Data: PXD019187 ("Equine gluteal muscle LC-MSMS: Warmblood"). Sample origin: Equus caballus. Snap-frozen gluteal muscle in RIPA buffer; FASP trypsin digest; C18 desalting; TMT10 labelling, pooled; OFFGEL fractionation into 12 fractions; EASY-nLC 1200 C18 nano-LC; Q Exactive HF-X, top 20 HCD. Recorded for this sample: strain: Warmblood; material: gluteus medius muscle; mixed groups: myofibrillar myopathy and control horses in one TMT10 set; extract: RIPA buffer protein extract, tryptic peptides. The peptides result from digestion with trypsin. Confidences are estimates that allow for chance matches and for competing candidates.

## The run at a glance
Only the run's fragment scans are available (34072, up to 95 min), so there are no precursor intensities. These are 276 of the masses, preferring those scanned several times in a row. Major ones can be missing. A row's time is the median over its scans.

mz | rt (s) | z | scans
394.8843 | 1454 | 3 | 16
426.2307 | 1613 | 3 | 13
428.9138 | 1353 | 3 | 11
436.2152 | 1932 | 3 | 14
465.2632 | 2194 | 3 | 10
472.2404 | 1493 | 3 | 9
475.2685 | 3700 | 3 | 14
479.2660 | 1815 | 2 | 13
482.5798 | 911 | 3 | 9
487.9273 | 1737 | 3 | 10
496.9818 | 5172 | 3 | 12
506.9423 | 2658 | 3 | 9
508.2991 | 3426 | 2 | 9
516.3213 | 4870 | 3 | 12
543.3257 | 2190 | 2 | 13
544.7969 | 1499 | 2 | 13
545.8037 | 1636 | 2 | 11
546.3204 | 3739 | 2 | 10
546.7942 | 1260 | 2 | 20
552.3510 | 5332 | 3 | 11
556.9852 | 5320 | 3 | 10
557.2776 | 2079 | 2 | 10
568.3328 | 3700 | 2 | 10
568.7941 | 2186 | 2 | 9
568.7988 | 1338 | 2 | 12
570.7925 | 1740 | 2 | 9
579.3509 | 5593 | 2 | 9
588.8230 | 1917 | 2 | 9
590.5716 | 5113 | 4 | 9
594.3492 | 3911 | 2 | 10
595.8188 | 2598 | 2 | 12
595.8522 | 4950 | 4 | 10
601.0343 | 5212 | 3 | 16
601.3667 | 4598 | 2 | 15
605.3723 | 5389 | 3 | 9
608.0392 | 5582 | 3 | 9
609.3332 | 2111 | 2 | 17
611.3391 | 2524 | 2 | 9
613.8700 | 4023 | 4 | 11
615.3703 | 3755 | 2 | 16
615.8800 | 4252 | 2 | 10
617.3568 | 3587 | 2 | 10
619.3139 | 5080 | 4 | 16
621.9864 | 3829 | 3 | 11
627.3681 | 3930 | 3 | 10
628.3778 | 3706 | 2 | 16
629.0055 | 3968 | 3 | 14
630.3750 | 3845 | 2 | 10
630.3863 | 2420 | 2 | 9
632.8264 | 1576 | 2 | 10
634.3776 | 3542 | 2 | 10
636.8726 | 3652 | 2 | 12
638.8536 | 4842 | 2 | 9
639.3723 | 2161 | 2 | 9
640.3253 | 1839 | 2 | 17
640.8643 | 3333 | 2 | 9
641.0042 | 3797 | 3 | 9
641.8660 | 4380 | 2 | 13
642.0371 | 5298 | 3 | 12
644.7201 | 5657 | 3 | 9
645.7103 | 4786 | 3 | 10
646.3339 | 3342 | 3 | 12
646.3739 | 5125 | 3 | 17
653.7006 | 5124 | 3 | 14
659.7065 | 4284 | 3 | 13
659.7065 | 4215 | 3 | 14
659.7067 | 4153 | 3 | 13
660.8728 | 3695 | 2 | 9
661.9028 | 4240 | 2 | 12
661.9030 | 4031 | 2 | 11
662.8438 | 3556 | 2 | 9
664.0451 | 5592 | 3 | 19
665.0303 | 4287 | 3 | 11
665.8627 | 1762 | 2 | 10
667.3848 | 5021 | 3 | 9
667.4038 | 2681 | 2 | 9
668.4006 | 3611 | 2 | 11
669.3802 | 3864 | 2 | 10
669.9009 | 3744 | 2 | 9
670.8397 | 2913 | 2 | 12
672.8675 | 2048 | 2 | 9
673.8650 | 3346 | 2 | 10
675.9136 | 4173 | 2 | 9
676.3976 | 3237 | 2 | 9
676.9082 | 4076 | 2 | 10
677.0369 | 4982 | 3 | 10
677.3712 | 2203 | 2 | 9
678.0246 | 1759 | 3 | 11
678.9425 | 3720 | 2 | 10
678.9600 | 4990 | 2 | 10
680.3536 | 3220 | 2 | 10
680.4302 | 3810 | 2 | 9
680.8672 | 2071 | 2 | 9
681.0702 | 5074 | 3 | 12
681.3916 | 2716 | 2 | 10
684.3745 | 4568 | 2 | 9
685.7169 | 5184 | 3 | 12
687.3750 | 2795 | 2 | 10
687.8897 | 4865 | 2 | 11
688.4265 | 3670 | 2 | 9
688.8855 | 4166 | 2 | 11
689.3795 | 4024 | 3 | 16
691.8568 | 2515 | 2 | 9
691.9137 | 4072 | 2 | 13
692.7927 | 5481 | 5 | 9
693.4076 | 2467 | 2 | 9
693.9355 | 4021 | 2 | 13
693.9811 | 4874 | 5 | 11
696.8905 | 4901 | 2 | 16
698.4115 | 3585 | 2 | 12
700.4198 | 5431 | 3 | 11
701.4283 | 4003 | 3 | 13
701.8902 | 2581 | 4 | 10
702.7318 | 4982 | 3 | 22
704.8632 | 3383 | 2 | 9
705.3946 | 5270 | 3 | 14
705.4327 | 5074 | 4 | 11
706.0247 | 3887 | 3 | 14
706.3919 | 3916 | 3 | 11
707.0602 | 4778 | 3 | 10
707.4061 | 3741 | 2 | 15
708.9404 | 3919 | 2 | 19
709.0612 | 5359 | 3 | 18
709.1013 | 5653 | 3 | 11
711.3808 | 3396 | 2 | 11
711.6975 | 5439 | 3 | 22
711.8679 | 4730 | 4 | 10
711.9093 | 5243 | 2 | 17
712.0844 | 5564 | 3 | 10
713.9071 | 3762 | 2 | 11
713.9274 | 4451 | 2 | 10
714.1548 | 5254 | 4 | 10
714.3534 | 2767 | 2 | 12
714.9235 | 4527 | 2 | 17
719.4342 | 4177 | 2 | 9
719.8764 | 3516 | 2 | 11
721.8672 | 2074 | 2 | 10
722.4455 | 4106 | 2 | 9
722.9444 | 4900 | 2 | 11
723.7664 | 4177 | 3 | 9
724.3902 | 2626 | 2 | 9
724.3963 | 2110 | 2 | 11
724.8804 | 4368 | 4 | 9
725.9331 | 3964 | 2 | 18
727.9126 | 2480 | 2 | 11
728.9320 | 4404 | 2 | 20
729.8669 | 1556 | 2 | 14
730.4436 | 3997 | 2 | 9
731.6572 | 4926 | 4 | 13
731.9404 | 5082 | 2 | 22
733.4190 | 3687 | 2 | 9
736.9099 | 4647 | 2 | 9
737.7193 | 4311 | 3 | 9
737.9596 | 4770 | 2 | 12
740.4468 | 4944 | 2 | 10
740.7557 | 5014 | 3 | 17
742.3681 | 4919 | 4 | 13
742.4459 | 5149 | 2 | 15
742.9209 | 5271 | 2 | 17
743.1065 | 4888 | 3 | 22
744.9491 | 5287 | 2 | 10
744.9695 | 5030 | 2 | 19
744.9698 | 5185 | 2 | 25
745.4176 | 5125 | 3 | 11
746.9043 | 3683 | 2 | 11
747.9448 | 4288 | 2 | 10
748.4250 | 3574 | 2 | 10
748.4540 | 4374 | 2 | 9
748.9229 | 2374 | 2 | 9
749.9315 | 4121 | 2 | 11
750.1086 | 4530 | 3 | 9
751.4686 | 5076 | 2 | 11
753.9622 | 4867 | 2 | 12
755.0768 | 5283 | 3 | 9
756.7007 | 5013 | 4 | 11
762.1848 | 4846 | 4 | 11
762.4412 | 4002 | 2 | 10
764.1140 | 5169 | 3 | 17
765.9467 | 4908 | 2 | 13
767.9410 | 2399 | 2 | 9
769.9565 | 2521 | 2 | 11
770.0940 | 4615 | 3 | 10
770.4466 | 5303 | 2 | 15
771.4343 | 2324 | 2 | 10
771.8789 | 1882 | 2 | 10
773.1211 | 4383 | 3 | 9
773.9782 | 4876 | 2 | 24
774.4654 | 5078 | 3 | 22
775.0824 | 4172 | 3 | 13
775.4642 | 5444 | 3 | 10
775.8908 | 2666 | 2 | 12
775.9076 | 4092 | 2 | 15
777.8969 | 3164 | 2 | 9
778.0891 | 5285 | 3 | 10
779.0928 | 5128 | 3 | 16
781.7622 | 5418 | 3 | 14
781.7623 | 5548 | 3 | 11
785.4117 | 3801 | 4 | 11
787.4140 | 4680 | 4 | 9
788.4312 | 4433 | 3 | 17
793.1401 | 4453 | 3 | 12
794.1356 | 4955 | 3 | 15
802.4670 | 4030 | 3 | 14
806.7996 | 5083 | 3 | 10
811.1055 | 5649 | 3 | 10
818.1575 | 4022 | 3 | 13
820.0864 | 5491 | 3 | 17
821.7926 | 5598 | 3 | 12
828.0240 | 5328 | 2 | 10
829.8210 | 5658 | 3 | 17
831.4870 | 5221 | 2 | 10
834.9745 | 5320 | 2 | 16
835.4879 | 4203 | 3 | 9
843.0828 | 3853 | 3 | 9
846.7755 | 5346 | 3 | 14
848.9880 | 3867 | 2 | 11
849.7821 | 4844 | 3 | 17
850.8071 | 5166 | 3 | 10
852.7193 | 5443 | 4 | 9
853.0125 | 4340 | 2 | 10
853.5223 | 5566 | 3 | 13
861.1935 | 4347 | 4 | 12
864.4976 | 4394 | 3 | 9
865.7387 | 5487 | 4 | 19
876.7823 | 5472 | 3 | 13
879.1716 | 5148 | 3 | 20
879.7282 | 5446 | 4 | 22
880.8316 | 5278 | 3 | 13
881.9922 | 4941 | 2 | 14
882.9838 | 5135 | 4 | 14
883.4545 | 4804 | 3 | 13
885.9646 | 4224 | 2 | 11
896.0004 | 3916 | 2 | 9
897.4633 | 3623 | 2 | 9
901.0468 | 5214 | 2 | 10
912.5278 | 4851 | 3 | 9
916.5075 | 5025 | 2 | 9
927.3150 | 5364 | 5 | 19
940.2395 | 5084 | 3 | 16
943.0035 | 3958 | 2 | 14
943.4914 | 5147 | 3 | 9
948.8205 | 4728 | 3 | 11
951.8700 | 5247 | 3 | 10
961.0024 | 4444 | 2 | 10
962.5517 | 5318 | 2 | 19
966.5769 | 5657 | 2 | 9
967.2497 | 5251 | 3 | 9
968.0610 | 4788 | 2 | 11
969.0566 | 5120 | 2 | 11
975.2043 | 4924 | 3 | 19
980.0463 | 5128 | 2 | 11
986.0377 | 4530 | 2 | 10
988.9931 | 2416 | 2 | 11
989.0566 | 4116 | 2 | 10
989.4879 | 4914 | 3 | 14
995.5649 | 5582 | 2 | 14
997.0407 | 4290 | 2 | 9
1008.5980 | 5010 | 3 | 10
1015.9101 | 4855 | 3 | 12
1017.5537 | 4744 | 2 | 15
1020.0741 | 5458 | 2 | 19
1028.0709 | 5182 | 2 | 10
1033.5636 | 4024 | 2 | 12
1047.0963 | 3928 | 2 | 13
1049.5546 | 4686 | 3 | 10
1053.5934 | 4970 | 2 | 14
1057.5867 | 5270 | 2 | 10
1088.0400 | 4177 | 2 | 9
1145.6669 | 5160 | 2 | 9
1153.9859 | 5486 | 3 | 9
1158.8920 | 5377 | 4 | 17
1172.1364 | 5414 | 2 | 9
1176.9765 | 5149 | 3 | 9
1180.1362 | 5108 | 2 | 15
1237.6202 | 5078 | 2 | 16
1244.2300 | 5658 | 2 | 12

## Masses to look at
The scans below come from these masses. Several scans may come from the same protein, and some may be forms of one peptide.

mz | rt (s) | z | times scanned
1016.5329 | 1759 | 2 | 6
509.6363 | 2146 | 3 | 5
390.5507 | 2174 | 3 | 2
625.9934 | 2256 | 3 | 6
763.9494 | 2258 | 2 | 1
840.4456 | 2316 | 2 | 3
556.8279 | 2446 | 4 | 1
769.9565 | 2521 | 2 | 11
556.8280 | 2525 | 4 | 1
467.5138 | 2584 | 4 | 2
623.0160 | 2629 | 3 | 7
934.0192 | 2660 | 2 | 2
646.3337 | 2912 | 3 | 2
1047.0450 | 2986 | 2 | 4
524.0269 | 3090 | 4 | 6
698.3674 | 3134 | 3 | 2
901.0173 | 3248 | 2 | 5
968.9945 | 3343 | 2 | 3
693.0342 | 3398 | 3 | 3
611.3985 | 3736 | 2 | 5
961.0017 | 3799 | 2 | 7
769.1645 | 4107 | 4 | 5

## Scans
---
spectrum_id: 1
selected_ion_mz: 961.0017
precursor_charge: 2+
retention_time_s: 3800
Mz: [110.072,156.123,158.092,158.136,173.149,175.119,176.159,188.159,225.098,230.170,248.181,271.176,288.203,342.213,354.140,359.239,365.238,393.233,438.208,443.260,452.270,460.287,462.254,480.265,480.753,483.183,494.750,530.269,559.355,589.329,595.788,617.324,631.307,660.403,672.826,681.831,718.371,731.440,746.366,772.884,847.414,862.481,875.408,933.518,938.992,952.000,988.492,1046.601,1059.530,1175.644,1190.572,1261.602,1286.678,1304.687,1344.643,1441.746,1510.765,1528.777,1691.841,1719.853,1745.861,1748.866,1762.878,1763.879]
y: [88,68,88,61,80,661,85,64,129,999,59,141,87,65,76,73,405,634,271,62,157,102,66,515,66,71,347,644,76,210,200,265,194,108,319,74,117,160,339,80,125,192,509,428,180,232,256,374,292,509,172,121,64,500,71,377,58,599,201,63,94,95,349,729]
Explained peaks:
- y1 +R, 175.12
- y2 +L, 288.20
- y3 +A, 359.24
- y4 +T, 460.29
- y5 +V, 559.36
- y6 +T, 660.40
- y7 +A, 731.44
- y8 +M, 862.48
- y9 +A, 933.52
- y10 +I, 1046.60
- y11 +E, 1175.64
- y12 +E, 1304.69
- y13 +H, 1441.75
- y14 +S, 1528.78
- b1 +[+229.1629]-Y, 393.23
- b2 +S, 480.27
- b3 +H, 617.32
- b4 +E, 746.37
- b5 +E, 875.41
- b6 +I, 988.49
- b7 +A, 1059.53
- b7++, 530.27
- b8 +M, 1190.57
- b8++, 595.79
- b9 +A, 1261.60
- b9++, 631.31
- b10++ +T, 681.83
- y1-NH3, 158.09
- y2-NH3, 271.18
- y3-NH3, 342.21
- y4-NH3, 443.26
- y12-H2O, 1286.68
- y14-H2O, 1510.77
- b2-H2O, 462.25
- b10-H2O, 1344.64
- b10-H2O++, 672.83
- b12-H2O++, 772.88
- a1, 365.24
- a2, 452.27
- a3, 589.33
- a4, 718.37
- a5, 847.41
- parent-H2O++, 952.00
- internal SH, 225.10
- internal SHE, 354.14
- internal SHEE, 483.18
- immonium H, 110.07
- whole tag, 230.17
Sequence: [+229.1629]-YSHEEIAMATVTALR [0.99]
Protein: Fructose-bisphosphate aldolase (ALDOA, A0A3Q2L254)

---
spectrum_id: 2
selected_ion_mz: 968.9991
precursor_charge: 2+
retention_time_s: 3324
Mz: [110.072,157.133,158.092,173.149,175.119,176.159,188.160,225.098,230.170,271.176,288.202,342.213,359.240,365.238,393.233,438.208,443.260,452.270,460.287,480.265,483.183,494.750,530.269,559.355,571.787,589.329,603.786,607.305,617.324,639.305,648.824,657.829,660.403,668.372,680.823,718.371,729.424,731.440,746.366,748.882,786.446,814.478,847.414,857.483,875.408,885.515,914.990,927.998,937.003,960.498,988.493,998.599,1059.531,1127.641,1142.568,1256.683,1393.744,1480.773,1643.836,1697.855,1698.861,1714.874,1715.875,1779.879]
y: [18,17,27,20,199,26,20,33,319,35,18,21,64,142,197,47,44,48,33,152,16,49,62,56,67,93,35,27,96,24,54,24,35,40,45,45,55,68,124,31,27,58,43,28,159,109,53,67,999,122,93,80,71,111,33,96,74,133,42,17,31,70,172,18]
Against scan 1, this peptide measures about 15.99 Da heavier. The peaks in common include scan 1's b7++, y1, y2, y3, y4, y5, y6 and y7. Moved by the same mass, divided by the ion's charge: scan 1's b8++ to 603.79, b9++ to 639.31.
Explained peaks:
- y1 +R, 175.12
- y2 +L, 288.20
- y3 +A, 359.24
- y4 +T, 460.29
- y5 +V, 559.36
- y6 +T, 660.40
- y7 +A, 731.44
- b1 +[+229.1629]-Y, 393.23
- b2 +S, 480.27
- b3 +H, 617.32
- b4 +E, 746.37
- b5 +E, 875.41
- b6 +I, 988.49
- b7 +A, 1059.53
- b7++, 530.27
- b8++ +M[+15.9949], 603.79
- b9++ +A, 639.31
- y1-NH3, 158.09
- y2-NH3, 271.18
- y3-NH3, 342.21
- y4-NH3, 443.26
- y8-CH4SO, 814.48
- y9-CH4SO, 885.52
- y10-CH4SO, 998.60
- y11-CH4SO, 1127.64
- y12-CH4SO, 1256.68
- y13-CH4SO, 1393.74
- y14-CH4SO, 1480.77
- b8-CH4SO, 1142.57
- b10-H2O++, 680.82
- a1, 365.24
- a2, 452.27
- a3, 589.33
- a4, 718.37
- a5, 847.41
- parent-CH4SO++, 937.00
- parent-NH3++, 960.50
- internal SHEE, 483.18
- immonium H, 110.07
- whole tag, 230.17
Sequence: [+229.1629]-YSHEEIAM[+15.9949]ATVTALR [0.99]
Protein: Fructose-bisphosphate aldolase (ALDOA, A0A3Q2L254)

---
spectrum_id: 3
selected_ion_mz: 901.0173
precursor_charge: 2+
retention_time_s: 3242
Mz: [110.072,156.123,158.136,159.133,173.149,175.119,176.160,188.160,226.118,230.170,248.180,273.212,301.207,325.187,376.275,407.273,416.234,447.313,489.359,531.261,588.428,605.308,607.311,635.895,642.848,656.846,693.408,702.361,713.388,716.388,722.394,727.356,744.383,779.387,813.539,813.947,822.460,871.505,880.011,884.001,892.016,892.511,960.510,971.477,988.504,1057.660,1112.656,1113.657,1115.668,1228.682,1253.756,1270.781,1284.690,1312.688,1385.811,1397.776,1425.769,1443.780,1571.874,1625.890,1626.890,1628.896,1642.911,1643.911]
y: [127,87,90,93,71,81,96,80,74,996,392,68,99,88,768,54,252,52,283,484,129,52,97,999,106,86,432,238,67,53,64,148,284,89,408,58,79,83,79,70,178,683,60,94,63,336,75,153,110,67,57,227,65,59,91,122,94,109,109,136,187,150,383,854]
Explained peaks:
- y1 +K[+229.1629], 376.28
- y2 +I, 489.36
- y3 +V, 588.43
- y5 +PQ, 813.54
- y7 +PF, 1057.66
- y9 +GR, 1270.78
- y9++, 635.90
- y10 +D, 1385.81
- y10++, 693.41
- b1 +[+229.1629]-A, 301.21
- b2 +D, 416.23
- b3 +D, 531.26
- b5 +GR, 744.38
- b7 +PF, 988.50
- b9++ +PQ, 607.31
- b10 +V, 1312.69
- b10++, 656.85
- b11 +I, 1425.77
- b11++, 713.39
- y9-NH3, 1253.76
- b5-NH3, 727.36
- b7-NH3, 971.48
- a1, 273.21
- a5, 716.39
- a7, 960.51
- a10, 1284.69
- a11, 1397.78
- parent-H2O++, 892.02
- parent-NH3++, 892.51
- internal PQ, 226.12
- internal PQV, 325.19
- whole tag, 230.17
Sequence: [+229.1629]-ADDGRPFPQVIK[+229.1629] [0.99]
Protein: Fructose-bisphosphate aldolase (ALDOA, A0A3Q2L254)

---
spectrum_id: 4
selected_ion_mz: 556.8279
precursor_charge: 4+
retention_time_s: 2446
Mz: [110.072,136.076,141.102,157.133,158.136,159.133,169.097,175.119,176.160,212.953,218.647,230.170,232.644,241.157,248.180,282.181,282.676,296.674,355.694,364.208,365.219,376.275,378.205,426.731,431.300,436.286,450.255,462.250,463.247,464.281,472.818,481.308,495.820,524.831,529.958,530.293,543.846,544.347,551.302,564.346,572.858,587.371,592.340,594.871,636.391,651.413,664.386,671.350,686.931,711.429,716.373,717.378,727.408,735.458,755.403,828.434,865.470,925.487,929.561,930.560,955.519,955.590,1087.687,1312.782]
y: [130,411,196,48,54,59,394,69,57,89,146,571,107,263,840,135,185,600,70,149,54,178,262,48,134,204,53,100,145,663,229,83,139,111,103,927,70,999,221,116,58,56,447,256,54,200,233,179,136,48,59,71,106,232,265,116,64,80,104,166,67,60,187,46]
Explained peaks:
- y1 +K[+229.1629], 376.28
- y3++ +QK[+229.1629], 431.30
- y4++ +E, 495.82
- y5 +P, 1087.69
- y5++, 544.35
- y6++ +T, 594.87
- y7++ +L, 651.41
- y8++ +A, 686.93
- y9++ +P, 735.46
- b2 +[+229.1629]-PH, 464.28
- b2++, 232.64
- b3 +Q, 592.34
- b3++, 296.67
- b4 +Y, 755.40
- b4++, 378.21
- b5++ +P, 426.73
- b6++ +A, 462.25
- a2, 436.29
- a3, 564.35
- a4, 727.41
- internal PA-CO, 141.10
- internal PA, 169.10
- internal PAL, 282.18
- immonium H, 110.07
- immonium Y, 136.08
- whole tag, 230.17
Sequence: [+229.1629]-PHQYPALTPEQK[+229.1629]K[+229.1629] [0.99]
Protein: Fructose-bisphosphate aldolase (ALDOA, A0A3Q2L254)

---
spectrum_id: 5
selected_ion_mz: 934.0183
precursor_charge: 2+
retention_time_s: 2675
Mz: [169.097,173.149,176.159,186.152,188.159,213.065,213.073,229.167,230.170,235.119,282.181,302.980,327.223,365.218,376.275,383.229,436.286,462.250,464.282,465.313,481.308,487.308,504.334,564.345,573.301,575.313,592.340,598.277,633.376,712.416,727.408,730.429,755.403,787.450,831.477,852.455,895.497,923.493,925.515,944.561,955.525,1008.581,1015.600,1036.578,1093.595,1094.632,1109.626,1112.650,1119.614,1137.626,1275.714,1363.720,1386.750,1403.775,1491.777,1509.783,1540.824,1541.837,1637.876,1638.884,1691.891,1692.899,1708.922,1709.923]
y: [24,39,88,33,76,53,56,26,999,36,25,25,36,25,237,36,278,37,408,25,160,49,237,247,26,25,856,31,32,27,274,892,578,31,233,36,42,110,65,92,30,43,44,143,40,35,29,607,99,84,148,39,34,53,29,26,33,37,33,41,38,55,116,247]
Compared with scan 4, the neutral mass is about 357.26 Da lighter. Recurring here: scan 4's b2, b3, b4, b6++ and y1. Moved by the same mass: that scan's y5 to 730.43 (y4 here).
Explained peaks:
- y1 +K[+229.1629], 376.28
- y2 +Q, 504.33
- y3 +E, 633.38
- y4 +P, 730.43
- y5 +T, 831.48
- y6 +L, 944.56
- y7 +A, 1015.60
- y8 +P, 1112.65
- y9 +Y, 1275.71
- y10 +Q, 1403.78
- y11 +H, 1540.82
- b1 +[+229.1629]-P, 327.22
- b2 +H, 464.28
- b3 +Q, 592.34
- b4 +Y, 755.40
- b5 +P, 852.46
- b6 +A, 923.49
- b6++, 462.25
- b7 +L, 1036.58
- b8 +T, 1137.63
- b10 +PE, 1363.72
- b11 +Q, 1491.78
- y2-NH3, 487.31
- y4-H2O, 712.42
- y8-H2O, 1094.63
- y10-NH3, 1386.75
- b3-NH3, 575.31
- b8-H2O, 1119.61
- a2, 436.29
- a3, 564.35
- a4, 727.41
- a6, 895.50
- a7, 1008.58
- a8, 1109.63
- parent-NH3++, 925.52
- internal PA, 169.10
- internal PAL, 282.18
- internal PALT, 383.23
- whole tag, 230.17
- y11 isotope, 1541.84
Sequence: [+229.1629]-PHQYPALTPEQK[+229.1629] [0.99]
Protein: Fructose-bisphosphate aldolase (ALDOA, A0A3Q2L254)

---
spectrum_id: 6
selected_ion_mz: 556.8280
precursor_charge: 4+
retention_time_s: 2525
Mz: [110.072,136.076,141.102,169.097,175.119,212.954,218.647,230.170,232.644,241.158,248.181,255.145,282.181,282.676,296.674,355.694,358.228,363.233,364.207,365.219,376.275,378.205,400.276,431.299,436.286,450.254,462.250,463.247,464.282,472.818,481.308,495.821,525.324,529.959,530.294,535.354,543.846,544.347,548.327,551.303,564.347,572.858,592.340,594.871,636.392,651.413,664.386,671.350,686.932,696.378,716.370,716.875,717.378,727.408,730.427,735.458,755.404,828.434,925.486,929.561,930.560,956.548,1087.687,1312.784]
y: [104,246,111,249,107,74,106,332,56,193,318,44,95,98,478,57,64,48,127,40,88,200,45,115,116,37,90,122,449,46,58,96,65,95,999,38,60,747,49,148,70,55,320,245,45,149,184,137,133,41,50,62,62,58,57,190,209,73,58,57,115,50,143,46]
The same precursor as scan 4. The peaks in common include that scan's y3++, y4++, y5, y5++, y6++, y7++, y8++ and y9++.
Explained peaks:
- y1 +K[+229.1629], 376.28
- y3++ +QK[+229.1629], 431.30
- y4++ +E, 495.82
- y5 +P, 1087.69
- y5++, 544.35
- y5+++, 363.23
- y6++ +T, 594.87
- y7++ +L, 651.41
- y8++ +A, 686.93
- y9++ +P, 735.46
- b2 +[+229.1629]-PH, 464.28
- b2++, 232.64
- b3 +Q, 592.34
- b3++, 296.67
- b4 +Y, 755.40
- b4++, 378.21
- b6++ +PA, 462.25
- a2, 436.29
- a3, 564.35
- a4, 727.41
- internal PA-CO, 141.10
- internal PA, 169.10
- internal PAL, 282.18
- immonium H, 110.07
- immonium Y, 136.08
- whole tag, 230.17
Sequence: [+229.1629]-PHQYPALTPEQK[+229.1629]K[+229.1629] [0.99]
Protein: Fructose-bisphosphate aldolase (ALDOA, A0A3Q2L254)

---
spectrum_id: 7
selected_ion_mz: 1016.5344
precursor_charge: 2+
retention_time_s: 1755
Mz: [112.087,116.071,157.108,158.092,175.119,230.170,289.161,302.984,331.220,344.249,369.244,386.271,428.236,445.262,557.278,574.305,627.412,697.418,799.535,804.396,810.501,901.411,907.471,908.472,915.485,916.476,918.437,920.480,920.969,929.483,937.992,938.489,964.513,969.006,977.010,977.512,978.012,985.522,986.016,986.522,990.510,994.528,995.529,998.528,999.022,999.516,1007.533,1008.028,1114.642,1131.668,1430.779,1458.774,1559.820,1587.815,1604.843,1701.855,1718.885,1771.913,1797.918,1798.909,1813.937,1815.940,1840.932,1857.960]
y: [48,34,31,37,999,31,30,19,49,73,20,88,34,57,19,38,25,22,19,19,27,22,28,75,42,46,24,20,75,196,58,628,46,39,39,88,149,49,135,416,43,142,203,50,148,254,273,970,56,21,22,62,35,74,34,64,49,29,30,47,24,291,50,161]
Explained peaks:
- y1 +R, 175.12
- y2 +R, 331.22
- y3 +N, 445.26
- y4 +E, 574.31
- y6 +TE, 804.40
- y7 +N, 918.44
- b1 +[+229.1629]-R, 386.27
- b3 +LQ, 627.41
- b8, 1114.64
- b11 +NTE, 1458.77
- b12 +E, 1587.82
- b13 +N, 1701.86
- b14 +R, 1857.96
- b14++, 929.48
- y1-H2O, 157.11
- y1-NH3, 158.09
- y3-NH3, 428.24
- y4-NH3, 557.28
- y7-NH3, 901.41
- b4-NH3, 697.42
- b5-NH3, 810.50
- b14-NH3, 1840.93
- b14-H2O++, 920.48
- b14-NH3++, 920.97
- a11, 1430.78
- a12, 1559.82
- parent-H2O++, 1007.53
- parent-NH3++, 1008.03
- immonium R-NH3, 112.09
- whole tag, 230.17
Sequence: [+229.1629]-RLQSIGTENTEENRR [0.99]
Protein: Fructose-bisphosphate aldolase (ALDOA, A0A3Q2L254)

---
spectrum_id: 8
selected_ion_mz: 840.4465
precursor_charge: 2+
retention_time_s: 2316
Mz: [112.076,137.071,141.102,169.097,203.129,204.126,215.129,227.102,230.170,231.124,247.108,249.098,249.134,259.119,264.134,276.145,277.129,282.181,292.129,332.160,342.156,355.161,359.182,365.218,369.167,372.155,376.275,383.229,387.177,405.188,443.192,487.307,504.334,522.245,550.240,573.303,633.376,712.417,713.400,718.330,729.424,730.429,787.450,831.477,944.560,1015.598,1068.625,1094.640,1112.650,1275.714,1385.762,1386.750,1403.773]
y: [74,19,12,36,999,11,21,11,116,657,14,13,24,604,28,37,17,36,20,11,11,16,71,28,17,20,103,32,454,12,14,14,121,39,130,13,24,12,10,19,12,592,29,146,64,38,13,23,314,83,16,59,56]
Against scan 5, this peptide measures about 187.14 Da lighter. The peaks in common include that scan's y3, y4, y5, y6, y7, y8, y9 and y10. Moved by the same mass: scan 5's b3 to 405.19.
Explained peaks:
- y1 +K[+229.1629], 376.28
- y2 +Q, 504.33
- y3 +E, 633.38
- y4 +P, 730.43
- y5 +T, 831.48
- y6 +L, 944.56
- y7 +A, 1015.60
- y8 +P, 1112.65
- y9 +Y, 1275.71
- y10 +Q, 1403.77
- b2 +[+42.0106]-PH, 277.13
- b3 +Q, 405.19
- y2-NH3, 487.31
- y4-H2O, 712.42
- y4-NH3, 713.40
- y8-H2O, 1094.64
- y10-H2O, 1385.76
- y10-NH3, 1386.75
- b2-H2O, 259.12
- b3-H2O, 387.18
- b4-H2O, 550.24
- b6-H2O, 718.33
- a1, 112.08
- a2, 249.13
- internal PA-CO, 141.10
- internal PA, 169.10
- internal PE, 227.10
- internal QY-CO, 264.13
- internal PAL, 282.18
- internal QY, 292.13
- internal YPA, 332.16
- internal PEQ, 355.16
- internal PALT, 383.23
- whole tag, 230.17
Sequence: [+42.0106]-PHQYPALTPEQK[+229.1629] [0.99]
Protein: Fructose-bisphosphate aldolase (ALDOA, A0A3Q2L254)

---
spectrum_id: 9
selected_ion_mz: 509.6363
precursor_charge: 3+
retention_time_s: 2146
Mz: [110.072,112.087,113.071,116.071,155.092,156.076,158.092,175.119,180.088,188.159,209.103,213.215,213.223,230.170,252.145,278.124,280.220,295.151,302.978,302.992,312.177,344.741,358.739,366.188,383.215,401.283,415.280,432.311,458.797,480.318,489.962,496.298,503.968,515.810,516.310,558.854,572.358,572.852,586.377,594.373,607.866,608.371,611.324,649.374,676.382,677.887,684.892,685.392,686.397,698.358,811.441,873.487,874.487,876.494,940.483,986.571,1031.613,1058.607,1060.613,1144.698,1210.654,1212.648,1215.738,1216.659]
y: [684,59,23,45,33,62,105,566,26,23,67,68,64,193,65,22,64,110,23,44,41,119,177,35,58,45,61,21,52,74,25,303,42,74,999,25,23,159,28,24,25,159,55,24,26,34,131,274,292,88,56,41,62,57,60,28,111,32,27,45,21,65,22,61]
Explained peaks:
- y1 +R, 175.12
- y2 +H, 312.18
- y3 +A, 383.22
- y4 +I, 496.30
- y5 +D, 611.32
- y6 +S, 698.36
- y7 +L, 811.44
- y8 +E, 940.48
- b2++ +[+229.1629]-K[+229.1629]E, 358.74
- b3++ +L, 415.28
- b4++ +S, 458.80
- b5 +D, 1031.61
- b5++, 516.31
- b6 +I, 1144.70
- b6++, 572.85
- b7 +A, 1215.74
- b7++, 608.37
- y1-NH3, 158.09
- y2-NH3, 295.15
- y3-NH3, 366.19
- parent-NH3+++, 503.97
- internal AH, 209.10
- immonium H, 110.07
- immonium R-NH3, 112.09
- whole tag, 230.17
Sequence: [+229.1629]-K[+229.1629]ELSDIAHR [0.99]
Protein: Fructose-bisphosphate aldolase (ALDOA, A0A3Q2L254)

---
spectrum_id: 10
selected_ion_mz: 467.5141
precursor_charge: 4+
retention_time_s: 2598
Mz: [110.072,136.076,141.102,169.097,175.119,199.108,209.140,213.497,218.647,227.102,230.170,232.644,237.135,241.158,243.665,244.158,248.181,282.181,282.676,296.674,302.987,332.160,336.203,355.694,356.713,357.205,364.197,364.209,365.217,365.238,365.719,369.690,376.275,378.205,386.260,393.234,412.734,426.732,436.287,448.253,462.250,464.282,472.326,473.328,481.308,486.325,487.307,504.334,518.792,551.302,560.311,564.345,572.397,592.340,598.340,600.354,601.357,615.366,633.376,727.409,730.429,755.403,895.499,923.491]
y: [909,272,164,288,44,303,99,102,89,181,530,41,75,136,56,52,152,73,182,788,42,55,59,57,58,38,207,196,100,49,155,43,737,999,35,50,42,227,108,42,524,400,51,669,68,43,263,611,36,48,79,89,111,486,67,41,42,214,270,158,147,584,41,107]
Same neutral mass as scan 5, in a different charge state. Shared peaks include that scan's b3, b4, b6, b6++, y1, y2, y3 and y4.
Explained peaks:
- y1 +K[+229.1629], 376.28
- y2 +Q, 504.33
- y3 +E, 633.38
- y4 +P, 730.43
- y4++, 365.72
- b2 +[+229.1629]-PH, 464.28
- b2++, 232.64
- b3 +Q, 592.34
- b3++, 296.67
- b4 +Y, 755.40
- b4++, 378.21
- b5++ +P, 426.73
- b6 +A, 923.49
- b6++, 462.25
- b7++ +L, 518.79
- y2-H2O, 486.33
- y2-NH3, 487.31
- y2-NH3++, 244.16
- y3-H2O, 615.37
- y4-H2O++, 356.71
- y4-NH3++, 357.21
- b4-NH3++, 369.69
- b8-H2O++, 560.31
- a2, 436.29
- a3, 564.35
- a4, 727.41
- a6, 895.50
- internal PA-CO, 141.10
- internal PA, 169.10
- internal TP, 199.11
- internal PE, 227.10
- internal PAL, 282.18
- internal YPA, 332.16
- immonium H, 110.07
- immonium Y, 136.08
- whole tag, 230.17
Sequence: [+229.1629]-PHQYPALTPEQK[+229.1629] [0.99]
Protein: Fructose-bisphosphate aldolase (ALDOA, A0A3Q2L254)

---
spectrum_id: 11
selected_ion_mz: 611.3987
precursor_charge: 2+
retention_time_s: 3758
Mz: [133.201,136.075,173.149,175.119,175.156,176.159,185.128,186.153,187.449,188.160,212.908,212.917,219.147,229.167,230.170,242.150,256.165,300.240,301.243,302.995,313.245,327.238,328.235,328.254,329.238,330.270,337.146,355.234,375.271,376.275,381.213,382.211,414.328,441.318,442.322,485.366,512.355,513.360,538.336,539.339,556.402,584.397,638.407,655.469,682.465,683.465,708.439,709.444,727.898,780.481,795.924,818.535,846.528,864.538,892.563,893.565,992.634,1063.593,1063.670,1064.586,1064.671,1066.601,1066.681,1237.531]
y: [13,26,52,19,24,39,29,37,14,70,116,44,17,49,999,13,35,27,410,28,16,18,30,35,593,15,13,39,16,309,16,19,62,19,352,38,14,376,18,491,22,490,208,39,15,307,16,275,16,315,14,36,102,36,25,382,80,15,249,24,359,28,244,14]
Explained peaks:
- y1 +K[+229.1629], 376.28
- y2 +Y, 539.34
- y3 +V, 638.41
- y4 +A, 709.44
- y5 +A, 780.48
- y6 +L, 893.57
- b1 +[+229.1629]-V, 329.24
- b2 +L, 442.32
- b3 +A, 513.36
- b4 +A, 584.40
- b5 +V, 683.47
- b6 +Y, 846.53
- a1, 301.24
- a2, 414.33
- a3, 485.37
- a4, 556.40
- a5, 655.47
- a6, 818.54
- internal LA, 185.13
- internal AAV, 242.15
- internal LAA, 256.17
- internal LAAV, 355.23
- immonium Y, 136.08
- whole tag, 230.17
Sequence: [+229.1629]-VLAAVYK[+229.1629] [0.99]
Protein: Fructose-bisphosphate aldolase (ALDOA, A0A3Q2L254)

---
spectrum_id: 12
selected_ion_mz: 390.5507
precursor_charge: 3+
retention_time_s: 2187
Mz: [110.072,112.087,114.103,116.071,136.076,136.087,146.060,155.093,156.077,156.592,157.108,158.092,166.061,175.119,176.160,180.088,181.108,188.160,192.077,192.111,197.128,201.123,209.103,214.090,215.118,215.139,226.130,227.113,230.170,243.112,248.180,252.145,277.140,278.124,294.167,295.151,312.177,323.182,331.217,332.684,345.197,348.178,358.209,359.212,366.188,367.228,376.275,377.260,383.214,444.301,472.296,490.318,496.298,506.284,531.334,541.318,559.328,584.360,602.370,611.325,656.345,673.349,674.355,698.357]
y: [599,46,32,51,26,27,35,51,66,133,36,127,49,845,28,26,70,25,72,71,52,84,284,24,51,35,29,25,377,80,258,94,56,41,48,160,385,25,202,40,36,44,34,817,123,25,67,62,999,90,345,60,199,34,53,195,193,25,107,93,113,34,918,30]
Against scan 9, this peptide measures about 357.26 Da lighter. The peaks in common include that scan's y1, y2, y3, y4, y5 and y6. Moved by the same mass: that scan's b5 to 674.36 (b4 here).
Explained peaks:
- y1 +R, 175.12
- y2 +H, 312.18
- y2++, 156.59
- y3 +A, 383.21
- y3++, 192.11
- y4 +I, 496.30
- y5 +D, 611.33
- y6 +S, 698.36
- b1 +[+229.1629]-E, 359.21
- b2 +L, 472.30
- b3 +S, 559.33
- b4 +D, 674.36
- y1-H2O, 157.11
- y1-NH3, 158.09
- y2-H2O, 294.17
- y2-NH3, 295.15
- y3-NH3, 366.19
- b3-H2O, 541.32
- b4-H2O, 656.35
- a1, 331.22
- a2, 444.30
- a3, 531.33
- internal AH-CO, 181.11
- internal LS, 201.12
- internal AH, 209.10
- immonium H, 110.07
- immonium R-NH3, 112.09
- whole tag, 230.17
Sequence: [+229.1629]-ELSDIAHR [0.99]
Protein: Fructose-bisphosphate aldolase (ALDOA, A0A3Q2L254)

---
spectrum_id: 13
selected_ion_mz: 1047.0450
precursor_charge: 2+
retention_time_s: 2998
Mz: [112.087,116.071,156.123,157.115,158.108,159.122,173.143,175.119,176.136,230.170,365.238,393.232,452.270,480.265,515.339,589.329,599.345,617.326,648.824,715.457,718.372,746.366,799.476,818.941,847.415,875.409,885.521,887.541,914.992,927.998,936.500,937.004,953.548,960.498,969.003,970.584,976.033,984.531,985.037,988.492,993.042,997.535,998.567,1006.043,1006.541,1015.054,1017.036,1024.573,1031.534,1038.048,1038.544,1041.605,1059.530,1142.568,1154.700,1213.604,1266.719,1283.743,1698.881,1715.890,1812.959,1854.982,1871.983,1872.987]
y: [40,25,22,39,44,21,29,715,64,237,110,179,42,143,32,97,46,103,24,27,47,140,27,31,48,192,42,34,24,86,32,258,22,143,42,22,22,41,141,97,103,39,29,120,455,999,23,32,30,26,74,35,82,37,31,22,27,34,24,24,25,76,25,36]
Relative to scan 2, this peptide measures about 156.09 Da heavier. The peaks in common include scan 2's b1, b2, b3, b4, b5, b6, b7 and y1. Shifted by that mass: scan 2's y3 to 515.34 (y4 here), y5 to 715.46 (y6 here), y7 to 887.54 (y8 here).
Explained peaks:
- y1 +R, 175.12
- y4 +ALR, 515.34
- y6 +VT, 715.46
- y8 +AT, 887.54
- b1 +[+229.1629]-Y, 393.23
- b2 +S, 480.27
- b3 +H, 617.33
- b4 +E, 746.37
- b5 +E, 875.41
- b6 +I, 988.49
- b7 +A, 1059.53
- y7-NH3, 799.48
- y9-CH4SO, 970.58
- y11-CH4SO, 1154.70
- y12-CH4SO, 1283.74
- b8-CH4SO, 1142.57
- b9-CH4SO, 1213.60
- b14-CH4SO, 1698.88
- b15-CH4SO, 1854.98
- a1, 365.24
- a2, 452.27
- a3, 589.33
- a4, 718.37
- a5, 847.42
- a6, 960.50
- a7, 1031.53
- parent-CH4SO++, 1015.05
- parent-H2O++, 1038.05
- parent-NH3++, 1038.54
- immonium R-NH3, 112.09
- whole tag, 230.17
Sequence: [+229.1629]-YSHEEIAM[+15.9949]ATVTALRR [0.99]
Protein: Fructose-bisphosphate aldolase (ALDOA, A0A3Q2L254)

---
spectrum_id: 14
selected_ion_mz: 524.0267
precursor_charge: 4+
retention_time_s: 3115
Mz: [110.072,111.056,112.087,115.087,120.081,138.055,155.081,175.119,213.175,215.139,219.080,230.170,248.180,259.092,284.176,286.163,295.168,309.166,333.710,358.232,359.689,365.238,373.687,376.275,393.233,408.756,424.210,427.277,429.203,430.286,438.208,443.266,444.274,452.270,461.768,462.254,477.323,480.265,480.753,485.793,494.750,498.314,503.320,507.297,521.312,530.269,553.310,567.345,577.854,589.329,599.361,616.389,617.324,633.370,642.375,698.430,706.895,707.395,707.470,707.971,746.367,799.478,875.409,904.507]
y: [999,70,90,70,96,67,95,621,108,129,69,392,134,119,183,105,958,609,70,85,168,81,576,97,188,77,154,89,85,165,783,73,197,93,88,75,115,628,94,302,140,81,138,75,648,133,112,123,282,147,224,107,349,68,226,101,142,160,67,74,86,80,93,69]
Same neutral mass as scan 13, at another charge, but 2 min later. Recurring here: scan 13's b1, b2, b3, b4, b5 and y1.
Explained peaks:
- y1 +R, 175.12
- y5, 616.39
- y6++ +V, 358.23
- y7++ +T, 408.76
- y8++ +A, 444.27
- y10++ +AM[+15.9949], 553.31
- b1 +[+229.1629]-Y, 393.23
- b2 +S, 480.27
- b3 +H, 617.32
- b3++, 309.17
- b4 +E, 746.37
- b4++, 373.69
- b5 +E, 875.41
- b5++, 438.21
- b6++ +I, 494.75
- b7++ +A, 530.27
- y3-NH3, 427.28
- y4-NH3, 498.31
- y5-NH3, 599.36
- y6-NH3, 698.43
- y7-NH3, 799.48
- y10-CH4SO++, 521.31
- b2-H2O, 462.25
- b5-H2O++, 429.20
- a1, 365.24
- a2, 452.27
- a3, 589.33
- internal AM[+15.9949], 219.08
- internal EE, 259.09
- immonium H, 110.07
- immonium R-NH3, 112.09
- whole tag, 230.17
Sequence: [+229.1629]-YSHEEIAM[+15.9949]ATVTALRR [0.99]
Protein: Fructose-bisphosphate aldolase (ALDOA, A0A3Q2L254)

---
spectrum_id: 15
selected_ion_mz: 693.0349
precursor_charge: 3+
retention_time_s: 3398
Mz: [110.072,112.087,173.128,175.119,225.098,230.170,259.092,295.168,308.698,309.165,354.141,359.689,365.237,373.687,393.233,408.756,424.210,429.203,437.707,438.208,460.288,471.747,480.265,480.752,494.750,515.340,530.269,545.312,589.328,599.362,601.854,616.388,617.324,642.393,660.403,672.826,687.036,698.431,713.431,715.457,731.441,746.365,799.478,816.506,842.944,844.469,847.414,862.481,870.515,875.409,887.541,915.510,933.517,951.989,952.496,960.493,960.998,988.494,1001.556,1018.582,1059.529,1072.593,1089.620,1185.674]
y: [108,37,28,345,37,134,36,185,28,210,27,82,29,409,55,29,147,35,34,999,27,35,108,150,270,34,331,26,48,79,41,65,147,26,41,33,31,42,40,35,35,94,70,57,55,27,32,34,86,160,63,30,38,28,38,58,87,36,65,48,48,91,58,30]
Relative to scan 13, the neutral mass is about 15.99 Da lighter. Shared peaks include scan 13's b4, b5, b6, b7, y1, y4, y6 and y8.
Explained peaks:
- y1 +R, 175.12
- y4 +ALR, 515.34
- y5 +T, 616.39
- y5++, 308.70
- y6 +V, 715.46
- y7 +T, 816.51
- y7++, 408.76
- y8 +A, 887.54
- y9 +M, 1018.58
- y10 +A, 1089.62
- y10++, 545.31
- y11++ +I, 601.85
- y15++, 842.94
- b1 +[+229.1629]-Y, 393.23
- b2 +S, 480.27
- b3 +H, 617.32
- b3++, 309.17
- b4 +E, 746.37
- b4++, 373.69
- b5 +E, 875.41
- b5++, 438.21
- b6 +I, 988.49
- b6++, 494.75
- b7 +A, 1059.53
- b7++, 530.27
- y5-NH3, 599.36
- y6-NH3, 698.43
- y7-NH3, 799.48
- y8-NH3, 870.52
- y9-NH3, 1001.56
- y10-NH3, 1072.59
- y11-NH3, 1185.67
- b5-H2O++, 429.20
- b10-H2O++, 672.83
- a1, 365.24
- a3, 589.33
- a5, 847.41
- a6, 960.49
- parent-H2O+++, 687.04
- internal SH, 225.10
- internal EE, 259.09
- internal SHE, 354.14
- immonium H, 110.07
- immonium R-NH3, 112.09
- whole tag, 230.17
Sequence: [+229.1629]-YSHEEIAMATVTALRR [0.99]
Protein: Fructose-bisphosphate aldolase (ALDOA, A0A3Q2L254)

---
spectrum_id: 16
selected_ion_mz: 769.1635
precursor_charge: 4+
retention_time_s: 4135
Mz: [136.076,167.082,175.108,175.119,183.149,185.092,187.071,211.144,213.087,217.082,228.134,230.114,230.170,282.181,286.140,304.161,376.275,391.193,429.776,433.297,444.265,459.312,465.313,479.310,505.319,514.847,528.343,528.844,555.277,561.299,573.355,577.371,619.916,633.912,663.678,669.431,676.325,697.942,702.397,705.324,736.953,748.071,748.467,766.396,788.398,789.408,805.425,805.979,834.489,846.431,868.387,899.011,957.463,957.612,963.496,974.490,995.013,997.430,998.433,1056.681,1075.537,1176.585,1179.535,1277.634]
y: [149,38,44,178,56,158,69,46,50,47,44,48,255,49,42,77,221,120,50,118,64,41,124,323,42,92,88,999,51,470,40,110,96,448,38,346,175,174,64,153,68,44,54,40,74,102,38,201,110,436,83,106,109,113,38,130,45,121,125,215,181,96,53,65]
Explained peaks:
- y1 +R, 175.12
- y2 +E, 304.16
- y3 +S, 391.19
- y5 +GL, 561.30
- y6 +D, 676.33
- y7 +L, 789.41
- y8 +G, 846.43
- y9 +Q, 974.49
- y10 +T, 1075.54
- y11 +T, 1176.59
- y12 +T, 1277.63
- b2 +[+229.1629]-VD, 444.27
- b4++ +K[+229.1629]G, 429.78
- b5 +V, 957.61
- b5++, 479.31
- b6 +V, 1056.68
- b6++, 528.84
- b7++ +P, 577.37
- b8++ +L, 633.91
- b9++ +A, 669.43
- b10++ +G, 697.94
- b11++ +T, 748.47
- b12++ +D, 805.98
- b13++ +G, 834.49
- b14++ +E, 899.01
- y9-NH3, 957.46
- internal PL-CO, 183.15
- internal GE, 187.07
- internal PL, 211.14
- internal TD, 217.08
- internal TQ, 230.11
- internal PLA, 282.18
- internal GLD, 286.14
- internal PLAGTD, 555.28
- whole tag, 230.17
Sequence: [+229.1629]-VDK[+229.1629]GVVPLAGTDGETTTQGLDGLSER [0.99]
Protein: Fructose-bisphosphate aldolase (ALDOA, A0A3Q2L254) (or a close relative)

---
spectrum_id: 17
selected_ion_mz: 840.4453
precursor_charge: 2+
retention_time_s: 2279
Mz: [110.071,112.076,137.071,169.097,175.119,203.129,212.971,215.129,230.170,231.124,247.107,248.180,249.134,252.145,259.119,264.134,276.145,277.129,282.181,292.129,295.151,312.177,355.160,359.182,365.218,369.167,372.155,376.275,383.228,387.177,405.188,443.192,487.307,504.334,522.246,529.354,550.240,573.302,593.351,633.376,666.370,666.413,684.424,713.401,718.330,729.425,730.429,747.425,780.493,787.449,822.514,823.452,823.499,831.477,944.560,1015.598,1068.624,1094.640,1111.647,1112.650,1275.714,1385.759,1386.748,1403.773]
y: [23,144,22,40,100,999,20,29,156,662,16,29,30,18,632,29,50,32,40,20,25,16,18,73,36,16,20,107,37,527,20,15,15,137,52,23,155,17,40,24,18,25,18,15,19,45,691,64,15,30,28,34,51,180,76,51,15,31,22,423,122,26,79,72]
Same precursor as scan 8. The peaks in common include that scan's y3, y4, y5, y6, y7, y8, y9 and y10.
Explained peaks:
- y1 +K[+229.1629], 376.28
- y2 +Q, 504.33
- y3 +E, 633.38
- y4 +P, 730.43
- y5 +T, 831.48
- y6 +L, 944.56
- y7 +A, 1015.60
- y8 +P, 1112.65
- y9 +Y, 1275.71
- y10 +Q, 1403.77
- b2 +[+42.0106]-PH, 277.13
- b3 +Q, 405.19
- y2-NH3, 487.31
- y4-NH3, 713.40
- y8-H2O, 1094.64
- y10-H2O, 1385.76
- y10-NH3, 1386.75
- b2-H2O, 259.12
- b3-H2O, 387.18
- b4-H2O, 550.24
- b6-H2O, 718.33
- a1, 112.08
- a2, 249.13
- internal PA, 169.10
- internal QY-CO, 264.13
- internal PAL, 282.18
- internal QY, 292.13
- internal PEQ, 355.16
- internal PALT, 383.23
- immonium H, 110.07
- whole tag, 230.17
Sequence: [+42.0106]-PHQYPALTPEQK[+229.1629] [0.99]
Protein: Fructose-bisphosphate aldolase (ALDOA, A0A3Q2L254)

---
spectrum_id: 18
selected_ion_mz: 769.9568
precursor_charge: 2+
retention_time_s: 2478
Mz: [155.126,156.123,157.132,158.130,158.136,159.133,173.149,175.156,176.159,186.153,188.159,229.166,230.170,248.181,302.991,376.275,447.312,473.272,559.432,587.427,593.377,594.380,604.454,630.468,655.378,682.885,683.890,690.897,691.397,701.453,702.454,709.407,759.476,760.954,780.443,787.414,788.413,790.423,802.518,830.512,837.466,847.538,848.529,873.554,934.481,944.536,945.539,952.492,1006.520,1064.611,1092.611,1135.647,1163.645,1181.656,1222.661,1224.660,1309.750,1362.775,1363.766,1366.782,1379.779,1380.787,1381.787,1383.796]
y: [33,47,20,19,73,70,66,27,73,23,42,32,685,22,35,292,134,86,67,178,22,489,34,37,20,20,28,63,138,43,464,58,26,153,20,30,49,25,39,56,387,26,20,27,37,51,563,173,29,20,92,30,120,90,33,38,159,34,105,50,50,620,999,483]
Explained peaks:
- y1 +K[+229.1629], 376.28
- y2 +A, 447.31
- y3 +F, 594.38
- y4 +D, 709.41
- y5 +A, 780.44
- y6 +G, 837.47
- y7 +D, 952.49
- b1 +[+229.1629]-K[+229.1629], 587.43
- b2 +D, 702.45
- b3 +G, 759.48
- b4 +A, 830.51
- b5 +D, 945.54
- b5++, 473.27
- b6 +F, 1092.61
- b7 +A, 1163.65
- y4-H2O, 691.40
- y7-H2O, 934.48
- a1, 559.43
- a4, 802.52
- a6, 1064.61
- a7, 1135.65
- parent-H2O++, 760.95
- whole tag, 230.17
Sequence: [+229.1629]-K[+229.1629]DGADFAK[+229.1629] [0.99]
Protein: Fructose-bisphosphate aldolase (ALDOA, A0A3Q2L254)

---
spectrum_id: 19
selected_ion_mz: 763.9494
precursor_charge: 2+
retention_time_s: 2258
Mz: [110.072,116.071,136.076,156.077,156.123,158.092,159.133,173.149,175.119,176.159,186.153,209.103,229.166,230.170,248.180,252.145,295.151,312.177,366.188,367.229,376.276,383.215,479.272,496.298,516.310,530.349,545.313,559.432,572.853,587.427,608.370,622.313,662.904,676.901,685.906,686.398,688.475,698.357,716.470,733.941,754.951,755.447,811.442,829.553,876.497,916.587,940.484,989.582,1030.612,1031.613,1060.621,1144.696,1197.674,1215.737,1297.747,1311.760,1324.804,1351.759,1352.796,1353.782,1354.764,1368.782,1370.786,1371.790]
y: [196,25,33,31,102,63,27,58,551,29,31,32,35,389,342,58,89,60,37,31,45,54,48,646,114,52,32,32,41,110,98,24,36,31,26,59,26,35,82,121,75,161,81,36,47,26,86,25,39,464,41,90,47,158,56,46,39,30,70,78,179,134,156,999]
Same neutral mass as scan 9, in a different charge state, but 2 min later. Recurring here: that scan's b7++, y1, y2, y3, y4, y6, y7 and y8.
Explained peaks:
- y1 +R, 175.12
- y2 +H, 312.18
- y3 +A, 383.22
- y4 +I, 496.30
- y6 +SD, 698.36
- y7 +L, 811.44
- y8 +E, 940.48
- b1 +[+229.1629]-K[+229.1629], 587.43
- b2 +E, 716.47
- b3 +L, 829.55
- b4 +S, 916.59
- b5 +D, 1031.61
- b5++, 516.31
- b6 +I, 1144.70
- b6++, 572.85
- b7 +A, 1215.74
- b7++, 608.37
- b8 +H, 1352.80
- b8++, 676.90
- y1-NH3, 158.09
- y2-NH3, 295.15
- y3-NH3, 366.19
- y4-NH3, 479.27
- a1, 559.43
- a2, 688.48
- a8, 1324.80
- parent-H2O++, 754.95
- parent-NH3++, 755.45
- internal AH, 209.10
- immonium H, 110.07
- whole tag, 230.17
Sequence: [+229.1629]-K[+229.1629]ELSDIAHR [0.99]
Protein: Fructose-bisphosphate aldolase (ALDOA, A0A3Q2L254)

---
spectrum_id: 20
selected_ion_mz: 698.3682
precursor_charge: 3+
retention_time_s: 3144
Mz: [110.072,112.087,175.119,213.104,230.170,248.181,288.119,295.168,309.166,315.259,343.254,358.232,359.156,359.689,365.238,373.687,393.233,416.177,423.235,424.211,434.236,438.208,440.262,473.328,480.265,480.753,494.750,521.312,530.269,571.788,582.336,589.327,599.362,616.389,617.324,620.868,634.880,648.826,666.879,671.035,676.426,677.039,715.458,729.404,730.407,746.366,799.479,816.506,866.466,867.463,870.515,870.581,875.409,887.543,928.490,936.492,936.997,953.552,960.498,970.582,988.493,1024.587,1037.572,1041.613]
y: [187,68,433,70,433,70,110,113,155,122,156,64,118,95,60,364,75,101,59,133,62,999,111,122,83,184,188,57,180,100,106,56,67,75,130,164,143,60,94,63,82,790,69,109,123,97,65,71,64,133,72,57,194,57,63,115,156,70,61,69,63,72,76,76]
The same neutral mass as scan 14, at another charge and at about the same time. The peaks in common include that scan's b4++, b5, b5++, b6++, b7++, y1, y5 and y6++.
Explained peaks:
- y1 +R, 175.12
- y5, 616.39
- y6 +V, 715.46
- y6++, 358.23
- y7 +T, 816.51
- y8 +A, 887.54
- b1 +[+229.1629]-Y, 393.23
- b2 +S, 480.27
- b3 +H, 617.32
- b3++, 309.17
- b4 +E, 746.37
- b4++, 373.69
- b5 +E, 875.41
- b5++, 438.21
- b6 +I, 988.49
- b6++, 494.75
- b7++ +A, 530.27
- y5-NH3, 599.36
- y7-NH3, 799.48
- y8-NH3, 870.52
- y9-CH4SO, 970.58
- y10-CH4SO, 1041.61
- a1, 365.24
- a3, 589.33
- a6, 960.50
- parent-CH4SO+++, 677.04
- immonium H, 110.07
- immonium R-NH3, 112.09
- whole tag, 230.17
Sequence: [+229.1629]-YSHEEIAM[+15.9949]ATVTALRR [0.99]
Protein: Fructose-bisphosphate aldolase (ALDOA, A0A3Q2L254)

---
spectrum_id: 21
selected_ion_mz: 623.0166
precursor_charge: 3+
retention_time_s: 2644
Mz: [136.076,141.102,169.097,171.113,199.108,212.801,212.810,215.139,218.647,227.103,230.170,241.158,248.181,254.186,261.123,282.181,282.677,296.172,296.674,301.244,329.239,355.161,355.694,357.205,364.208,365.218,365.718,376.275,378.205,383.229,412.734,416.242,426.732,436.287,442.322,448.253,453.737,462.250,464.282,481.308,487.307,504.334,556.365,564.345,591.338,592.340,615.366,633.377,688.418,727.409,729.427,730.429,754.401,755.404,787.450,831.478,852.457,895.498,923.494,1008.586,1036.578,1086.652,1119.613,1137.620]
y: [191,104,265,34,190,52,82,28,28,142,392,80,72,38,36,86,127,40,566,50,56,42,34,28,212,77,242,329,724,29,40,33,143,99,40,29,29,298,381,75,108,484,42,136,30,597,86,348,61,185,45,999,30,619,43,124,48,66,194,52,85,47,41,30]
Same neutral mass as scan 10, in a different charge state. Recurring here: scan 10's b5++, b6, b6++, y1, y2, y3, y4 and y4++.
Explained peaks:
- y1 +K[+229.1629], 376.28
- y2 +Q, 504.33
- y3 +E, 633.38
- y4 +P, 730.43
- y4++, 365.72
- y5 +T, 831.48
- y5++, 416.24
- b2 +[+229.1629]-PH, 464.28
- b3 +Q, 592.34
- b3++, 296.67
- b4 +Y, 755.40
- b4++, 378.21
- b5 +P, 852.46
- b5++, 426.73
- b6 +A, 923.49
- b6++, 462.25
- b7 +L, 1036.58
- b8 +T, 1137.62
- y2-NH3, 487.31
- y3-H2O, 615.37
- y4-NH3++, 357.21
- b6-NH3++, 453.74
- b8-H2O, 1119.61
- a2, 436.29
- a3, 564.35
- a4, 727.41
- a6, 895.50
- a7, 1008.59
- internal PA-CO, 141.10
- internal PA, 169.10
- internal TP-CO, 171.11
- internal TP, 199.11
- internal LT, 215.14
- internal PE, 227.10
- internal YP, 261.12
- internal PAL, 282.18
- internal PEQ, 355.16
- internal PALT, 383.23
- immonium Y, 136.08
- whole tag, 230.17
Sequence: [+229.1629]-PHQYPALTPEQK[+229.1629] [0.99]
Protein: Fructose-bisphosphate aldolase (ALDOA, A0A3Q2L254)

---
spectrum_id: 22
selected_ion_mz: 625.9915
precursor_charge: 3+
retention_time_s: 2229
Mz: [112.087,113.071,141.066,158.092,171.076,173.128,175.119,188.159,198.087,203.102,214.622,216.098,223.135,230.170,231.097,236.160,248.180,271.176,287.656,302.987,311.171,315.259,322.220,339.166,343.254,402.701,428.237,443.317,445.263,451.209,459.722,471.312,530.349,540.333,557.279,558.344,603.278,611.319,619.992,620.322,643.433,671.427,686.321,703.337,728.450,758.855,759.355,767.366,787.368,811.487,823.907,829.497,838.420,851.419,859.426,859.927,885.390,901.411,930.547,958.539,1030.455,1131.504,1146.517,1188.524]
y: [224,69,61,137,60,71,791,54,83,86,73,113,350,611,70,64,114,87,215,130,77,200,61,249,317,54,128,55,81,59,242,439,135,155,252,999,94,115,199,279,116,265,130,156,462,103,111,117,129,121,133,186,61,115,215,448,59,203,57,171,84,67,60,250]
Compared with scan 7, the neutral mass is about 156.10 Da lighter. Shared peaks include that scan's y1 and y3. Shifted by that mass: scan 7's b3 to 471.31 (b2 here), b8 to 958.54 (b7 here).
Explained peaks:
- y1 +R, 175.12
- y3 +NR, 445.26
- y3++, 223.14
- y4++ +E, 287.66
- y6++ +TE, 402.70
- y7++ +N, 459.72
- y10++ +GTE, 603.28
- y13++ +QSI, 767.37
- b1 +[+229.1629]-L, 343.25
- b2 +Q, 471.31
- b3 +S, 558.34
- b4 +I, 671.43
- b5 +G, 728.45
- b6 +T, 829.50
- b7 +E, 958.54
- y1-NH3, 158.09
- y3-NH3, 428.24
- y3-NH3++, 214.62
- y4-NH3, 557.28
- y5-NH3, 686.32
- y6-NH3, 787.37
- y7-NH3, 901.41
- y7-NH3++, 451.21
- y8-NH3, 1030.46
- y9-NH3, 1131.50
- y10-NH3, 1188.52
- y13-NH3++, 758.86
- b3-H2O, 540.33
- b6-H2O, 811.49
- a1, 315.26
- a2, 443.32
- a3, 530.35
- a4, 643.43
- a7, 930.55
- parent-H2O+++, 619.99
- parent-NH3+++, 620.32
- internal QS-H2O, 198.09
- internal TE-CO, 203.10
- internal QS, 216.10
- internal TE, 231.10
- immonium R-NH3, 112.09
- whole tag, 230.17
- y13-NH3++ isotope, 759.36
Sequence: [+229.1629]-LQSIGTENTEENRR [0.99]
Protein: Fructose-bisphosphate aldolase (ALDOA, A0A3Q2L254)

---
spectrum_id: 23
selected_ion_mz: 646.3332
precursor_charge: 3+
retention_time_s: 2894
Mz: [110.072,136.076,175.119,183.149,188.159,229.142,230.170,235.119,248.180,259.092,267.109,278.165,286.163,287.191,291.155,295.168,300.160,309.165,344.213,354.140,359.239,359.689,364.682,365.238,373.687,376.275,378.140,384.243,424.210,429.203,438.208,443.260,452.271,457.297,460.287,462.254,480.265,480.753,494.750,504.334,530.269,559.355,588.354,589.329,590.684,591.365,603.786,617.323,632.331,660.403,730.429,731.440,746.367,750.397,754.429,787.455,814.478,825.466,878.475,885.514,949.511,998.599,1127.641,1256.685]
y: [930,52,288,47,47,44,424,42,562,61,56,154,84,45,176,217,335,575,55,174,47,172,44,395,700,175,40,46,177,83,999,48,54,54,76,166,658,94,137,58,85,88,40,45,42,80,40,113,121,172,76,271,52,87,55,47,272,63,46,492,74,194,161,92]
The same neutral mass as scan 2, in a different charge state, but 7 min earlier. Recurring here: that scan's b7++, b8++, y1, y3, y4, y5, y6 and y7.
Explained peaks:
- y1 +R, 175.12
- y3 +AL, 359.24
- y4 +T, 460.29
- y5 +V, 559.36
- y6 +T, 660.40
- y7 +A, 731.44
- y8 +M[+15.9949], 878.48
- y9 +A, 949.51
- b2 +[+229.1629]-YS, 480.27
- b3 +H, 617.32
- b3++, 309.17
- b4 +E, 746.37
- b4++, 373.69
- b5++ +E, 438.21
- b6++ +I, 494.75
- b7++ +A, 530.27
- b8++ +M[+15.9949], 603.79
- y4-NH3, 443.26
- y8-CH4SO, 814.48
- y9-CH4SO, 885.51
- y10-CH4SO, 998.60
- y11-CH4SO, 1127.64
- y12-CH4SO, 1256.69
- b2-H2O, 462.25
- b3-H2O++, 300.16
- b4-H2O++, 364.68
- b5-H2O++, 429.20
- a1, 365.24
- a2, 452.27
- a3, 589.33
- internal EE, 259.09
- internal HE, 267.11
- internal SHE, 354.14
- immonium H, 110.07
- immonium Y, 136.08
- whole tag, 230.17
Sequence: [+229.1629]-YSHEEIAM[+15.9949]ATVTALR [0.99]
Protein: Fructose-bisphosphate aldolase (ALDOA, A0A3Q2L254)

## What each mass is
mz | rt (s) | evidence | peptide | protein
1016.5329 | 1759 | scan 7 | [+229.1629]-RLQSIGTENTEENRR | ALDOA
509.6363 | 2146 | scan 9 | [+229.1629]-K[+229.1629]ELSDIAHR | ALDOA
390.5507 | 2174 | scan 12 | [+229.1629]-ELSDIAHR | ALDOA
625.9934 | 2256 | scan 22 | [+229.1629]-LQSIGTENTEENRR | ALDOA
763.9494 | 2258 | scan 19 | [+229.1629]-K[+229.1629]ELSDIAHR | ALDOA
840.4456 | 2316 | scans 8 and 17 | [+42.0106]-PHQYPALTPEQK[+229.1629] | ALDOA
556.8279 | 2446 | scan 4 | [+229.1629]-PHQYPALTPEQK[+229.1629]K[+229.1629] | ALDOA
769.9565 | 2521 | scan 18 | [+229.1629]-K[+229.1629]DGADFAK[+229.1629] | ALDOA
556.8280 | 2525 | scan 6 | [+229.1629]-PHQYPALTPEQK[+229.1629]K[+229.1629] | ALDOA
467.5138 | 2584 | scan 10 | [+229.1629]-PHQYPALTPEQK[+229.1629] | ALDOA
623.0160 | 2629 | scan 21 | [+229.1629]-PHQYPALTPEQK[+229.1629] | ALDOA
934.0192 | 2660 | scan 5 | [+229.1629]-PHQYPALTPEQK[+229.1629] | ALDOA
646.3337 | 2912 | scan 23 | [+229.1629]-YSHEEIAM[+15.9949]ATVTALR | ALDOA
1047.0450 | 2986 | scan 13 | [+229.1629]-YSHEEIAM[+15.9949]ATVTALRR | ALDOA
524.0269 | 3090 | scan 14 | [+229.1629]-YSHEEIAM[+15.9949]ATVTALRR | ALDOA
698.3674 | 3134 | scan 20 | [+229.1629]-YSHEEIAM[+15.9949]ATVTALRR | ALDOA
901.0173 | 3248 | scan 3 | [+229.1629]-ADDGRPFPQVIK[+229.1629] | ALDOA
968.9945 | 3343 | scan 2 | [+229.1629]-YSHEEIAM[+15.9949]ATVTALR | ALDOA
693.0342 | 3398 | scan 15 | [+229.1629]-YSHEEIAMATVTALRR | ALDOA
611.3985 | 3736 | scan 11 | [+229.1629]-VLAAVYK[+229.1629] | ALDOA
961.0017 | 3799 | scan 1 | [+229.1629]-YSHEEIAMATVTALR | ALDOA
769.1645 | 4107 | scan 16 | [+229.1629]-VDK[+229.1629]GVVPLAGTDGETTTQGLDGLSER | ALDOA (or a close relative)

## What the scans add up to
- Scans 1, 2, 3, 4, 5, 6, 7, 8, 9, 10, 11, 12, 13, 14, 15, 16, 17, 18, 19, 20, 21, 22 and 23: 12 peptides of Fructose-bisphosphate aldolase (ALDOA, A0A3Q2L254). These scans cover residues 46-66, 87-101, 132-143, 153-178, 184-191, 253-259 and 288-303 of its 408 residues. 1 of the peptides could also come from a close relative.